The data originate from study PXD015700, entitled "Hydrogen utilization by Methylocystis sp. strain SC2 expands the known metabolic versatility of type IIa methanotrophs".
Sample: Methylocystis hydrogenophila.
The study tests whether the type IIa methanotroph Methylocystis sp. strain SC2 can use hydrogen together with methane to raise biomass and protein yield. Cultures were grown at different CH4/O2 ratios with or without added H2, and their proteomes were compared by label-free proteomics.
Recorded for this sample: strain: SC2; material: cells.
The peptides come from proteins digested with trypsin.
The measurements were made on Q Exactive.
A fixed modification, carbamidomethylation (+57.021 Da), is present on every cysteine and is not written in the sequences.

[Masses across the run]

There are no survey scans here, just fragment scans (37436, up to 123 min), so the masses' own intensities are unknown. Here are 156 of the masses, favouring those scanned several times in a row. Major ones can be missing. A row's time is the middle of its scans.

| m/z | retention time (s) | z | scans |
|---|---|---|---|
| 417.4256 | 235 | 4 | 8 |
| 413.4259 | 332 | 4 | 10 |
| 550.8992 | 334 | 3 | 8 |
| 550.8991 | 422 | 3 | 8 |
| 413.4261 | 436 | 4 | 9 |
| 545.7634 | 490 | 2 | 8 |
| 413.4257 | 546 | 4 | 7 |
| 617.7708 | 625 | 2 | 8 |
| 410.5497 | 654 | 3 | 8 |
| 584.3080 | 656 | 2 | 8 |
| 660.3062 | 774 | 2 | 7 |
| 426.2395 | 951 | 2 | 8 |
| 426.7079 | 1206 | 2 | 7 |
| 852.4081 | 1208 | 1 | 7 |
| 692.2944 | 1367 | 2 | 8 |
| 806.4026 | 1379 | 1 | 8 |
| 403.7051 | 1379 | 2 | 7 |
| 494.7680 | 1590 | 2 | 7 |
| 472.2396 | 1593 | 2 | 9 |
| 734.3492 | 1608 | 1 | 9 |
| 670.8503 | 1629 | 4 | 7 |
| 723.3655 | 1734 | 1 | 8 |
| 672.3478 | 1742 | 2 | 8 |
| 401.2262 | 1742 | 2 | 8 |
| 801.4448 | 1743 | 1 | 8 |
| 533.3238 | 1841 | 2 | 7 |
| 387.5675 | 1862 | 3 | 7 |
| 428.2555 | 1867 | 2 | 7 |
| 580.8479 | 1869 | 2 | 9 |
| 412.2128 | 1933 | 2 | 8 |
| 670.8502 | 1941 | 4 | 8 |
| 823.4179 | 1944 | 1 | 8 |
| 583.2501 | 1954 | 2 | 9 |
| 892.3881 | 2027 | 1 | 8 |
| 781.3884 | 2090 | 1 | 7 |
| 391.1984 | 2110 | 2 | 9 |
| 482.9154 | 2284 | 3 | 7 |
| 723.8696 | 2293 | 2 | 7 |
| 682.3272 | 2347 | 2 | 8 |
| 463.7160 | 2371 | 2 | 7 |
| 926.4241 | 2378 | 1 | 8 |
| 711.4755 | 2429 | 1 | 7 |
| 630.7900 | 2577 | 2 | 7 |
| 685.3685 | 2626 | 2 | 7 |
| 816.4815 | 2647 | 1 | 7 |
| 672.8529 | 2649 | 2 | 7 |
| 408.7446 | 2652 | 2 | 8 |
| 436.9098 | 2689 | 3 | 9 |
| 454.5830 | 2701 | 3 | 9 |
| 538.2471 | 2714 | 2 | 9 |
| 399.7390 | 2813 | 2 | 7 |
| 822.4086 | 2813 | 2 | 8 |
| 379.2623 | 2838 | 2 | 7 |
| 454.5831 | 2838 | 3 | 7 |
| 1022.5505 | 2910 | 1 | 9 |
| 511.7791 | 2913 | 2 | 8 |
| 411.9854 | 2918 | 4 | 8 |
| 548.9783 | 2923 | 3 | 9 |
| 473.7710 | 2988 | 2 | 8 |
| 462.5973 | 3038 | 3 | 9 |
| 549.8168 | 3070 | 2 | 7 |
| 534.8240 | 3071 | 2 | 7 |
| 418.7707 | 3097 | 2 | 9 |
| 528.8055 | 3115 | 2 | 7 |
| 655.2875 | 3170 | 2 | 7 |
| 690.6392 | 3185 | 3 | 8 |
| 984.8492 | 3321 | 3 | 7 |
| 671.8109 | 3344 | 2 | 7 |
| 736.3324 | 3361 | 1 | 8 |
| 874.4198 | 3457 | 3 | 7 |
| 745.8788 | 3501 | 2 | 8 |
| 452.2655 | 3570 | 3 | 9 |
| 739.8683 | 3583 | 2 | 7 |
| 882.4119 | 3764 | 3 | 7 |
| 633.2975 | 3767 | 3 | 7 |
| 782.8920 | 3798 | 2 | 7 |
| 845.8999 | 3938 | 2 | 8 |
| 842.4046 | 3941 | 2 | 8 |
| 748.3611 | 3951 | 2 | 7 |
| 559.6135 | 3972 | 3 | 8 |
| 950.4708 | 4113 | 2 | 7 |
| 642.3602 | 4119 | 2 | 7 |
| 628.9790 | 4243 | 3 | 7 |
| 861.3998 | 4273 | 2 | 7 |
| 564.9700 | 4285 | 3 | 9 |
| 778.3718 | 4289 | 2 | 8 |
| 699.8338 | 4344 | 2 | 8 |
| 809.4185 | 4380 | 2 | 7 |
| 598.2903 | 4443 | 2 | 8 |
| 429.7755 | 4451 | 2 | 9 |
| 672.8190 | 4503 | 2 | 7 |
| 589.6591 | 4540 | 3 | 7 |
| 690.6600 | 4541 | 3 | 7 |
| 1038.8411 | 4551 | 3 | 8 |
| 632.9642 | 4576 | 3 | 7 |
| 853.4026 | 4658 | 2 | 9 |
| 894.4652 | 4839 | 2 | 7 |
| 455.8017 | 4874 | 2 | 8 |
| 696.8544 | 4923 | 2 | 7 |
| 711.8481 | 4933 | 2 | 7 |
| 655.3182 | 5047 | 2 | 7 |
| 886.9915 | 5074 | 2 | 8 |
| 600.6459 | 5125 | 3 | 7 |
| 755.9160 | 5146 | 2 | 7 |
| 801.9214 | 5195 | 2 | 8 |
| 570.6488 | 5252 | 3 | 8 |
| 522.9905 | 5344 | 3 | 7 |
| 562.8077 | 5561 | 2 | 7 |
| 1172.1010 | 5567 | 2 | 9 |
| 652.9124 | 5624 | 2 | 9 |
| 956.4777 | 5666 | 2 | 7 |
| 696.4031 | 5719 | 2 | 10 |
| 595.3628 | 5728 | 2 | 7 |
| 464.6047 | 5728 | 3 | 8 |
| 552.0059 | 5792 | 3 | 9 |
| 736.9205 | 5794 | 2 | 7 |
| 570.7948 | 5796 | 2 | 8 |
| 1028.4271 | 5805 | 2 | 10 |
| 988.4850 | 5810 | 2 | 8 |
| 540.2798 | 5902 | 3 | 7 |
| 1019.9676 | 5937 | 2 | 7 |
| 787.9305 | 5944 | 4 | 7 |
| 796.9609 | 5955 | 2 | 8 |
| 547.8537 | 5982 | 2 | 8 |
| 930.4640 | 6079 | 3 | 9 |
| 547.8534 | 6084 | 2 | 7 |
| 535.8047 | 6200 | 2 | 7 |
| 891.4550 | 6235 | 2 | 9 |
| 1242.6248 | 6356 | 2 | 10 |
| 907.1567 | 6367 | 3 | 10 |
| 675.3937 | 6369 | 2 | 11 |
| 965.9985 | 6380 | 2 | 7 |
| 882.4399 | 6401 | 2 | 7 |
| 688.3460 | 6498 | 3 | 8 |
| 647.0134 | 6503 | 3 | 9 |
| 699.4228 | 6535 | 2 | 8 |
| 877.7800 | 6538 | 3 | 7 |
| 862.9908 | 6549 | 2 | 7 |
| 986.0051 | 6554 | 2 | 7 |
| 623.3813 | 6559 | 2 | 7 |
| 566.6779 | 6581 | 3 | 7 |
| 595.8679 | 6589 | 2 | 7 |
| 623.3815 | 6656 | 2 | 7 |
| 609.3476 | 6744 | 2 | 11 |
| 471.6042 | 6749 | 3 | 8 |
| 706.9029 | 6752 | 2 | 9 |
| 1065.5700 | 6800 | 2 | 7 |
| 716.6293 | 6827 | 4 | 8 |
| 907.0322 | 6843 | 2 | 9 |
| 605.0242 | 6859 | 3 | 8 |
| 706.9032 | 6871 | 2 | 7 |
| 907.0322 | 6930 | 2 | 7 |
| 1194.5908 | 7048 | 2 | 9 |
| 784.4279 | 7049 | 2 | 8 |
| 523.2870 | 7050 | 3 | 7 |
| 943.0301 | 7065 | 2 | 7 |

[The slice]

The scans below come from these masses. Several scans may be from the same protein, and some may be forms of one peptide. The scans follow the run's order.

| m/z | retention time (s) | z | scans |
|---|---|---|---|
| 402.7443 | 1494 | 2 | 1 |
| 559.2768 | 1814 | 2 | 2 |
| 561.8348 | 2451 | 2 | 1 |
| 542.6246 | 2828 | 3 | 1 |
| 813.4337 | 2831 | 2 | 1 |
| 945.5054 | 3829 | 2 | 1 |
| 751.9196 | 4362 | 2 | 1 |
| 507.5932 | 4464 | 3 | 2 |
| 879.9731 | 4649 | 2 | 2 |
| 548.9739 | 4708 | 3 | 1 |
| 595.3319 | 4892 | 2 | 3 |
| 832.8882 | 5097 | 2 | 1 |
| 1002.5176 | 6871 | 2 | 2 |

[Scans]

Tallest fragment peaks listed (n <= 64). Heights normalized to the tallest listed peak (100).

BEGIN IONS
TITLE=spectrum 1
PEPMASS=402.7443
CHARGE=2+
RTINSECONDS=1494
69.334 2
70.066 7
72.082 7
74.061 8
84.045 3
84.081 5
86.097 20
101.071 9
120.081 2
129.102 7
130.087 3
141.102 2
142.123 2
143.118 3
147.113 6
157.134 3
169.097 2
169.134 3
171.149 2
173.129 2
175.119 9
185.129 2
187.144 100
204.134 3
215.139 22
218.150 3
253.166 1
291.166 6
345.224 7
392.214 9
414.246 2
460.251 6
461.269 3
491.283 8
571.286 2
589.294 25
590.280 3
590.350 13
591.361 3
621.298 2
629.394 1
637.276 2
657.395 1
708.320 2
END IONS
Interpretation: TLVVTSGK
ID confidence: high, 99%
From: Septum site-determining protein MinD (minD, A0A3G8M882, Methylocystis rosea)
Peak labels:
imm(V) 72.08
a1 74.06
imm(K-NH3) 84.08
imm(L/I) 86.10
y1-H2O 129.10
y1-NH3 130.09
y1 147.11
a2 187.14
y2 204.13
b2 215.14
y3 291.17
y4 392.21
y5 491.28
y6 590.35

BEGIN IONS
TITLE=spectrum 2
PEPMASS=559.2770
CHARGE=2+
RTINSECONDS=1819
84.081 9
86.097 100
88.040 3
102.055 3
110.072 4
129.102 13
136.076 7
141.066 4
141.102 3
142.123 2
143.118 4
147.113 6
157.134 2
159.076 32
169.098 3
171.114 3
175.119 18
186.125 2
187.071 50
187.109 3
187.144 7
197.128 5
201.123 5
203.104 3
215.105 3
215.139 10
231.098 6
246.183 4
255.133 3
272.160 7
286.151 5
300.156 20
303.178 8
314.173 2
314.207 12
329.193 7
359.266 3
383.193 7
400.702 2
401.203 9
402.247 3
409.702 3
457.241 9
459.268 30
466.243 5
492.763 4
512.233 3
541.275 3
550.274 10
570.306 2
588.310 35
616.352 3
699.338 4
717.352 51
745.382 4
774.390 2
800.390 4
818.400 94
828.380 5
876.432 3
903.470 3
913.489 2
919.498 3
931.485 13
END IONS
Interpretation: DALTEEGVQR
ID confidence: high, 99%
From: Septum site-determining protein MinD (minD, A0A3G8M882, Methylocystis rosea)
Peak labels:
imm(L/I) 86.10
a1 88.04
imm(E) 102.06
a2 159.08
y1 175.12
b2 187.07
int LT-CO 187.14
int LT-H2O 197.13
int TE-CO 203.10
int LT 215.14
int TE 231.10
a3 272.16
y2-NH3 286.15
b3 300.16
y2 303.18
b4-H2O 383.19
y7-H2O^2+ 400.70
b4 401.20
y3 402.25
y7^2+ 409.70
y8-H2O^2+ 457.24
y4 459.27
y8^2+ 466.24
y9-H2O^2+ 492.76
b5-H2O 512.23
p-H2O^2+ 550.27
y5 588.31
y6-H2O 699.34
y6 717.35
y7-H2O 800.39
y7 818.40
y8 931.49

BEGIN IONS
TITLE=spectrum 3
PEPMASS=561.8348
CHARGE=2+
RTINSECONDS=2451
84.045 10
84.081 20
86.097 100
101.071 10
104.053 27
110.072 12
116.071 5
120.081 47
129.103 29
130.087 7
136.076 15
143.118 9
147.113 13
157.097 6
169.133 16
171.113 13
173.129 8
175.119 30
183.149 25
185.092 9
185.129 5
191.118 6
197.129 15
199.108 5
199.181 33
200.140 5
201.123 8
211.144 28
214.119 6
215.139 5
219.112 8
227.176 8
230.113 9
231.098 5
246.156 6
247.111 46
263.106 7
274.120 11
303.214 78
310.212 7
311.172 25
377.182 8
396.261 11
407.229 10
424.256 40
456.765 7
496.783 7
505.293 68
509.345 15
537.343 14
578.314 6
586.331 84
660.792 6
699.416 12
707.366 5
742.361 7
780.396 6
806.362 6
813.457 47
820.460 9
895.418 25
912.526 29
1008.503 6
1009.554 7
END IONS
Interpretation: LPVNIPADKR
ID confidence: high, 99%
From: Septum site-determining protein MinD (minD, A0A3G8M882, Methylocystis rosea)
Peak labels:
imm(K-NH3) 84.08
imm(L/I) 86.10
int PV-CO 169.13
y1 175.12
a2 183.15
int PV 197.13
b2 211.14
int VN 214.12
y2 303.21
b3 310.21
int PVN 311.17
a4 396.26
y7^2+ 407.23
b4 424.26
y8^2+ 456.77
y9-NH3^2+ 496.78
y9^2+ 505.29
a5 509.35
b5 537.34
y5 586.33
y6 699.42
y7 813.46
b8 820.46
y8 912.53

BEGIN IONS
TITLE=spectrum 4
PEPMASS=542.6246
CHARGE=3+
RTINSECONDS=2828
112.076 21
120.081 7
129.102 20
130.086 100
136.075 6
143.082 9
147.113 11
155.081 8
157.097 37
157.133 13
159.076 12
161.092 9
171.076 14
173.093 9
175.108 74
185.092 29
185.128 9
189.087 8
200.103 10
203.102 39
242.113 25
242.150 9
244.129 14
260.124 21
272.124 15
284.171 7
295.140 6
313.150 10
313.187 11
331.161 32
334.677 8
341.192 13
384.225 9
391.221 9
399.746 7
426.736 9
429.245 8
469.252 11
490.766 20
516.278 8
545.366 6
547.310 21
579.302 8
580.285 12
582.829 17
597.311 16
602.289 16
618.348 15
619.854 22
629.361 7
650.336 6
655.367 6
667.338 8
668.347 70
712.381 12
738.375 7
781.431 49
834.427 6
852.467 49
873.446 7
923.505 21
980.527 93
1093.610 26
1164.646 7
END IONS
Interpretation: TTSTAALGAALAQQGHK
ID confidence: high, 99%
From: Septum site-determining protein MinD (minD, A0A3G8M882, Methylocystis rosea)
Peak labels:
y1-H2O 129.10
y1-NH3 130.09
int AA 143.08
y1 147.11
int TA-H2O 155.08
int AL-CO 157.13
int TS-CO 161.09
int TS-H2O 171.08
int TA 173.09
a2 175.11
b2-H2O 185.09
int AL 185.13
int TS 189.09
int AQ 200.10
b2 203.10
int STA-H2O 242.11
int ALG 242.15
int TAA 244.13
int STA 260.12
b3-H2O 272.12
y2 284.17
int LAQ 313.19
int STAA 331.16
y6^2+ 334.68
y3 341.19
int ALAQ 384.23
y7^2+ 391.22
y8^2+ 426.74
y4 469.25
y10^2+ 490.77
y11^2+ 547.31
y5-NH3 580.29
y12^2+ 582.83
y5 597.31
y13^2+ 618.35
y6 668.35
y15^2+ 712.38
y7 781.43
y8 852.47
y9 923.51
y10 980.53
y11 1093.61
y12 1164.65

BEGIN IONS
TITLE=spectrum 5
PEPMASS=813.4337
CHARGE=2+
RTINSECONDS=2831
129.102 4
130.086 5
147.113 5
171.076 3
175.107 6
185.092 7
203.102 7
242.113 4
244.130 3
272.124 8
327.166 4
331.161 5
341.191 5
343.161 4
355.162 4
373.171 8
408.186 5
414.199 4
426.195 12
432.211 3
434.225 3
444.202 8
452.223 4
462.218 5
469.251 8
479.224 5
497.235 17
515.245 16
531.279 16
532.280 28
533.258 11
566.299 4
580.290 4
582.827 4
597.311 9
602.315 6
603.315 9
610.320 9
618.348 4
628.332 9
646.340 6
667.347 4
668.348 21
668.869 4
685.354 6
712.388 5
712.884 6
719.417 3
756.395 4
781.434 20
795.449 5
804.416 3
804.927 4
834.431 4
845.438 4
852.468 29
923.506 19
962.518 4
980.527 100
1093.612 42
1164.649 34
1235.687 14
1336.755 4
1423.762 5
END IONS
Same neutral mass as scan 4, in a different charge state and at about the same time. Shared peaks include scan 4's y8, y9, y10, y11, y12, y12^2+, y13^2+ and y15^2+.
Interpretation: TTSTAALGAALAQQGHK
ID confidence: high, 99%
From: Septum site-determining protein MinD (minD, A0A3G8M882, Methylocystis rosea)
Peak labels:
y1-H2O 129.10
y1-NH3 130.09
y1 147.11
a2 175.11
b2-H2O 185.09
b2 203.10
int TAA 244.13
b3-H2O 272.12
int STAA 331.16
y3 341.19
b4-H2O 373.17
a5 434.23
y4-NH3 452.22
b5 462.22
y4 469.25
b6-H2O 515.25
b6 533.26
y5-NH3 580.29
y12^2+ 582.83
y5 597.31
y13^2+ 618.35
b7-H2O 628.33
b7 646.34
y6 668.35
y14^2+ 668.87
b8-H2O 685.35
y15^2+ 712.39
y15^2+ 13C 712.88
b9-H2O 756.40
y7 781.43
p-NH3^2+ 804.93
b10 845.44
y8 852.47
y9 923.51
y10 980.53
y11 1093.61
y12 1164.65
y13 1235.69
y15 1423.76

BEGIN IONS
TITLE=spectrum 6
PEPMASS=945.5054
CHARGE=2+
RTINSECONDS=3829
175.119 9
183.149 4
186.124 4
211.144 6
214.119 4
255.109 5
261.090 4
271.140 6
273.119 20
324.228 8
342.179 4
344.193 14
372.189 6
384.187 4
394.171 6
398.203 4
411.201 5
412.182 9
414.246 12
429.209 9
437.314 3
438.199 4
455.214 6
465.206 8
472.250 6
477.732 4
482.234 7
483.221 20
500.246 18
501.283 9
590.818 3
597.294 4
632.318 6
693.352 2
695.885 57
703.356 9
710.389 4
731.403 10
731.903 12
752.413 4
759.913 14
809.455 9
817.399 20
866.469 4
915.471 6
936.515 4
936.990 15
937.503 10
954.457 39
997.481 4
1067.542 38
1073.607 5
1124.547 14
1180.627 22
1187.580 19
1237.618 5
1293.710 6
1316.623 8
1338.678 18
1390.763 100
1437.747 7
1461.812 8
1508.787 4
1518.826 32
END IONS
Interpretation: ASNVGAPIILHNAMSPAAR
ID confidence: high, 99%
From: Septum site-determining protein MinD (minD, A0A3G8M882, Methylocystis rosea)
Peak labels:
y1 175.12
int PI-CO 183.15
int NV-CO 186.12
int PI 211.14
int NV 214.12
b3-H2O 255.11
int NVG 271.14
b3 273.12
int PII 324.23
int NVGA 342.18
a4 344.19
b4 372.19
b5-H2O 411.20
b5-NH3 412.18
y4 414.25
b5 429.21
int PIIL 437.31
a6 472.25
y9^2+ 477.73
b6-H2O 482.23
b6-NH3 483.22
b6 500.25
y5 501.28
y11^2+ 590.82
b7 597.29
y6 632.32
b8-NH3 693.35
y13^2+ 695.89
y7 703.36
b8 710.39
y14^2+ 731.40
y14^2+ 13C 731.90
y15^2+ 759.91
y16^2+ 809.46
y8 817.40
y17^2+ 866.47
p-NH3^2+ 936.99
y9 954.46
y10 1067.54
b11 1073.61
y11 1180.63
y12 1293.71
y13 1390.76
y14 1461.81
y15 1518.83

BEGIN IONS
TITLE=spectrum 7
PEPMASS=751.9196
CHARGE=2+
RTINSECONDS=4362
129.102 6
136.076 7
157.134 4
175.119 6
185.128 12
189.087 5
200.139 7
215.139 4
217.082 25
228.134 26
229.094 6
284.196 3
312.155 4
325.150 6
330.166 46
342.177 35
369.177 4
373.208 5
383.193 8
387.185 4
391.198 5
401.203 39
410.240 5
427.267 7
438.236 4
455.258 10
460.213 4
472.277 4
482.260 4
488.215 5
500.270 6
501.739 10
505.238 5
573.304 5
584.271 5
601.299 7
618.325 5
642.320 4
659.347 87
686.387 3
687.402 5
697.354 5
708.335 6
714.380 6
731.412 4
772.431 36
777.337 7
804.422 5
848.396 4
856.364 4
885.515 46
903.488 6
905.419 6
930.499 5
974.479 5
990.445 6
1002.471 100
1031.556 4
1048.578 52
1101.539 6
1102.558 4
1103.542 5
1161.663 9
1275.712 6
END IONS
Interpretation: LNNLYLLPASQTR
ID confidence: high, 99%
From: Septum site-determining protein MinD (minD, A0A3G8M882, Methylocystis rosea)
Peak labels:
imm(Y) 136.08
y1 175.12
a2 200.14
b2 228.13
int NN 229.09
b3-NH3 325.15
b3 342.18
int NLY 391.20
a4 427.27
b4-NH3 438.24
b4 455.26
int NNLY 505.24
b5-NH3 601.30
b5 618.33
y6-NH3 642.32
y6 659.35
b6-NH3 714.38
b6 731.41
y7 772.43
y8 885.52
y9-NH3 1031.56
y9 1048.58
y10 1161.66
y11 1275.71

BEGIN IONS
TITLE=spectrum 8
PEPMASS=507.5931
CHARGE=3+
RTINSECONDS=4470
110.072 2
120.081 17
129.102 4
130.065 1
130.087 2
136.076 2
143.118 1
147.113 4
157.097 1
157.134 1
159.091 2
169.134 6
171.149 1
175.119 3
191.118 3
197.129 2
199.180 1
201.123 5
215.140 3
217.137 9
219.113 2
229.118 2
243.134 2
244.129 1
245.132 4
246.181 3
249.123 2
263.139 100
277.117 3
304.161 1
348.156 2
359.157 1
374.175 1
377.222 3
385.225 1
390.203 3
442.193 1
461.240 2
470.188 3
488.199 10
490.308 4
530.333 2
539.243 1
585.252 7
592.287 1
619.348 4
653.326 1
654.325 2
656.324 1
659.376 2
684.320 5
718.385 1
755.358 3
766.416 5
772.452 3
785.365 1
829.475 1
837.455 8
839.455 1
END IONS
Interpretation: no reliable match

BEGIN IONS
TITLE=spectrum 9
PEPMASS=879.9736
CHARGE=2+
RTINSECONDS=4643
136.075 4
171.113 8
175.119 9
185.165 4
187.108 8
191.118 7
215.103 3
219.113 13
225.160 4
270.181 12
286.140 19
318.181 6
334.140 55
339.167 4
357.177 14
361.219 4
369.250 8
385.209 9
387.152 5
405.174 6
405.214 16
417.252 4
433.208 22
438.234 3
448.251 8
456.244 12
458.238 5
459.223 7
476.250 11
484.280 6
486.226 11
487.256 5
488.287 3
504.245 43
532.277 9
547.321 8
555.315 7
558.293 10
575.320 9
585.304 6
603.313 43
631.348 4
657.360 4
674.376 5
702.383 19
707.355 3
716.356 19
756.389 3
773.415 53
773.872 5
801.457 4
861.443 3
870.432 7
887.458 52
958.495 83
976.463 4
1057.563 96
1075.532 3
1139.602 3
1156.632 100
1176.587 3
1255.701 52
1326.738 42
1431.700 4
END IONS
Interpretation: FADVAVVVANPEVSSVR
ID confidence: high, 99%
From: Septum site-determining protein MinD (minD, A0A3G8M882, Methylocystis rosea)
Peak labels:
int VA 171.11
y1 175.12
int VS 187.11
a2 191.12
int DV 215.10
b2 219.11
int VAV 270.18
int ADV 286.14
b3 334.14
int ADVA 357.18
y3 361.22
int VAVV 369.25
int DVAV 385.21
a4 405.21
b4 433.21
y4 448.25
a5 476.25
b5 504.25
y5 547.32
a6 575.32
b6-H2O 585.30
b6 603.31
b7 702.38
y7-NH3 756.39
y7 773.42
b8 801.46
y8-NH3 870.43
y8 887.46
y9 958.50
y10 1057.56
y11-NH3 1139.60
y11 1156.63
y12 1255.70
y13 1326.74

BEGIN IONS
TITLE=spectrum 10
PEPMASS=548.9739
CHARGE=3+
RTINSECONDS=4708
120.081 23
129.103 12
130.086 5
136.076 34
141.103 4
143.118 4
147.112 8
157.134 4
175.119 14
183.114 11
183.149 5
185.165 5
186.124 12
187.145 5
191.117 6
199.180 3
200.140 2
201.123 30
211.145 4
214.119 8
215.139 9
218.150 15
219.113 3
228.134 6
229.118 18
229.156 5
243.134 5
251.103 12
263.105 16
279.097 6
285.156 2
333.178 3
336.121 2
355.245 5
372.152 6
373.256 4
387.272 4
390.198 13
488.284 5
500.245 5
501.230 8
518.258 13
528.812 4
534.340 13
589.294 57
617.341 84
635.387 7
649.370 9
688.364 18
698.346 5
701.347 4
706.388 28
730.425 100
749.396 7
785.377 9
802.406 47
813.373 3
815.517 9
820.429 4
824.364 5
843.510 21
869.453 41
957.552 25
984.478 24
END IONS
Interpretation: RVVFDLINVAQGDAK
ID confidence: high, 99%
From: Septum site-determining protein MinD (minD, A0A3G8M882, Methylocystis rosea)
Peak labels:
b2-NH3^2+ 120.08
y1-H2O 129.10
y1-NH3 130.09
y1 147.11
int NV-CO 186.12
y2-H2O 200.14
y2-NH3 201.12
int NV 214.12
y2 218.15
int IN 228.13
int NVA 285.16
y3 333.18
b3 355.25
int AQGD 372.15
y4 390.20
y5-H2O 500.25
y5-NH3 501.23
y5 518.26
b9^2+ 528.81
y6 589.29
b5 617.34
y7 688.36
b6 730.43
y8-NH3 785.38
y8 802.41
a7 815.52
b7 843.51
b8 957.55
Probable second peptide in the scan: LDYGDFVLR, 2+, precursor 549.28. Ions: y1 175.12, b2 229.12, y3 387.27, y4 534.34, y5 649.37, y6 706.39, y7 869.45, y8 984.48

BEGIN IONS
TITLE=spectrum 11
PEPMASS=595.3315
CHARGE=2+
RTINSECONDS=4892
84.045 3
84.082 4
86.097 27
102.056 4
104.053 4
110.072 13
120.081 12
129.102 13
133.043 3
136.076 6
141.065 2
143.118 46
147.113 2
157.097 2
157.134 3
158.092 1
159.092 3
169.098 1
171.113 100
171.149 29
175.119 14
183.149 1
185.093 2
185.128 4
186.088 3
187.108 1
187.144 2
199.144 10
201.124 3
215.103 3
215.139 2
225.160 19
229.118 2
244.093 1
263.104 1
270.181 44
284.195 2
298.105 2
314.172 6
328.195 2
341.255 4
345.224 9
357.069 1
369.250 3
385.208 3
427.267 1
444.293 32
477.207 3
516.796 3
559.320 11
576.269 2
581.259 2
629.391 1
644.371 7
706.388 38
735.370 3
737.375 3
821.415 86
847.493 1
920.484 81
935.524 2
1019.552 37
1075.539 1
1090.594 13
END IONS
Interpretation: VAVVDFDVGLR
ID confidence: high, 99%
From: Septum site-determining protein MinD (minD, A0A3G8M882, Methylocystis rosea)
Peak labels:
imm(L/I) 86.10
imm(F) 120.08
int VG-CO 129.10
a2 143.12
int VG 157.10
y1-NH3 158.09
b2 171.11
int VV-CO 171.15
y1 175.12
int VD-CO 187.11
int VV 199.14
int VD 215.10
int DF 263.10
b3 270.18
int VVD 314.17
y3-NH3 328.20
a4 341.26
y3 345.22
b4 369.25
int AVVD 385.21
y4-NH3 427.27
y4 444.29
y5 559.32
y6 706.39
y7 821.42
y8 920.48
y9 1019.55
y10 1090.59

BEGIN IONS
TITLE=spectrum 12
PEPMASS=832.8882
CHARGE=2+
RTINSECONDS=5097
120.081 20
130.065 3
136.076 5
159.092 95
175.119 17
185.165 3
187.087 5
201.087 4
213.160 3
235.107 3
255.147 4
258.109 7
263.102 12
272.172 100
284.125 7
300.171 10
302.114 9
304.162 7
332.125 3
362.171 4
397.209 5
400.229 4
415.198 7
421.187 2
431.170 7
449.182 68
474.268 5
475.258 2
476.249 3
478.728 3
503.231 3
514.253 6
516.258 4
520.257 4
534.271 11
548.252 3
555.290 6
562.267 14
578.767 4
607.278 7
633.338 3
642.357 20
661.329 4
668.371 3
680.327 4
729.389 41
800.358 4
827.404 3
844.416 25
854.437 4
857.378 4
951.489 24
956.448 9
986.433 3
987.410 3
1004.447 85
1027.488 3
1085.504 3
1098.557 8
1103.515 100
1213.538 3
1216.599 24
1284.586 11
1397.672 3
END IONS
Interpretation: FDWIVCDSPAGIER
ID confidence: high, 99%
From: Septum site-determining protein MinD (minD, A0A3G8M882, Methylocystis rosea)
Peak labels:
imm(F) 120.08
imm(W) 159.09
y1 175.12
int IV-CO 185.17
int IV 213.16
a2 235.11
b2 263.10
int WI 300.17
int DW 302.11
y2 304.16
int DWI 415.20
a3 421.19
b3-H2O 431.17
b3 449.18
y4 474.27
a4 534.27
b4 562.27
a5 633.34
y6 642.36
b5 661.33
y7 729.39
y8 844.42
y9-H2O 986.43
y9 1004.45
y10-H2O 1085.50
y10 1103.52
y11 1216.60
Probable second peptide in the scan: IGHETFDGVAEGAIFPGELPADPR, 3+, precursor 832.41. Ions: y2 272.17, y5 555.29, y6 668.37, b7 800.36, y8 854.44, b8 857.38, y9 951.49, b9 956.45, b10 1027.49, y10 1098.56, b13 1284.59, b14 1397.67

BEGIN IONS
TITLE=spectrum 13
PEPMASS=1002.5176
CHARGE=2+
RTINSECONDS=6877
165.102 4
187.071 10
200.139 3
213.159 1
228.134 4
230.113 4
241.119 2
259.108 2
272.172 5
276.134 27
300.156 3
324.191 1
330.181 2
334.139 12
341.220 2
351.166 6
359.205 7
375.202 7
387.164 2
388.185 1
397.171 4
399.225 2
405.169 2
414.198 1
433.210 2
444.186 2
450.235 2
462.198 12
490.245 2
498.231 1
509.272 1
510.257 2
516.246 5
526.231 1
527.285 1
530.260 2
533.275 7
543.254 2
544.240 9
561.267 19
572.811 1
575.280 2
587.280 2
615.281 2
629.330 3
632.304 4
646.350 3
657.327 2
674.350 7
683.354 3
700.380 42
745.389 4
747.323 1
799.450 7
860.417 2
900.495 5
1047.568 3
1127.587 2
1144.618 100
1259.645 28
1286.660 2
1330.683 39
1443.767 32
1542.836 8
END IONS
Interpretation: not identified

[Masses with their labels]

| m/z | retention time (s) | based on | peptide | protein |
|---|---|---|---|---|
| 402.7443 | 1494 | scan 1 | TLVVTSGK | minD |
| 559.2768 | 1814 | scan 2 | DALTEEGVQR | minD |
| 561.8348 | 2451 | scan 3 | LPVNIPADKR | minD |
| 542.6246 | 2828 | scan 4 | TTSTAALGAALAQQGHK | minD |
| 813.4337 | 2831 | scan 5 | TTSTAALGAALAQQGHK | minD |
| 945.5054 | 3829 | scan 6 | ASNVGAPIILHNAMSPAAR | minD |
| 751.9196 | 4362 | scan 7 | LNNLYLLPASQTR | minD |
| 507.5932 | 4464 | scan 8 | not assigned | - |
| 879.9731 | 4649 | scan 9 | FADVAVVVANPEVSSVR | minD |
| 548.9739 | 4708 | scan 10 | RVVFDLINVAQGDAK | minD |
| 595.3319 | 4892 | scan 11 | VAVVDFDVGLR | minD |
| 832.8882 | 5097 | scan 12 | FDWIVCDSPAGIER | minD |
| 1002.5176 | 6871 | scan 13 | not assigned | - |

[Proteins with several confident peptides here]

- Scans 1, 2, 3, 4, 5, 6, 7, 9, 10, 11 and 12: 10 peptides of Septum site-determining protein MinD (minD, A0A3G8M882, Methylocystis rosea). These scans cover residues 4-11, 17-44, 55-69, 80-92, 95-104, 113-126, 134-150, 218-236 and 250-259 of its 271 residues.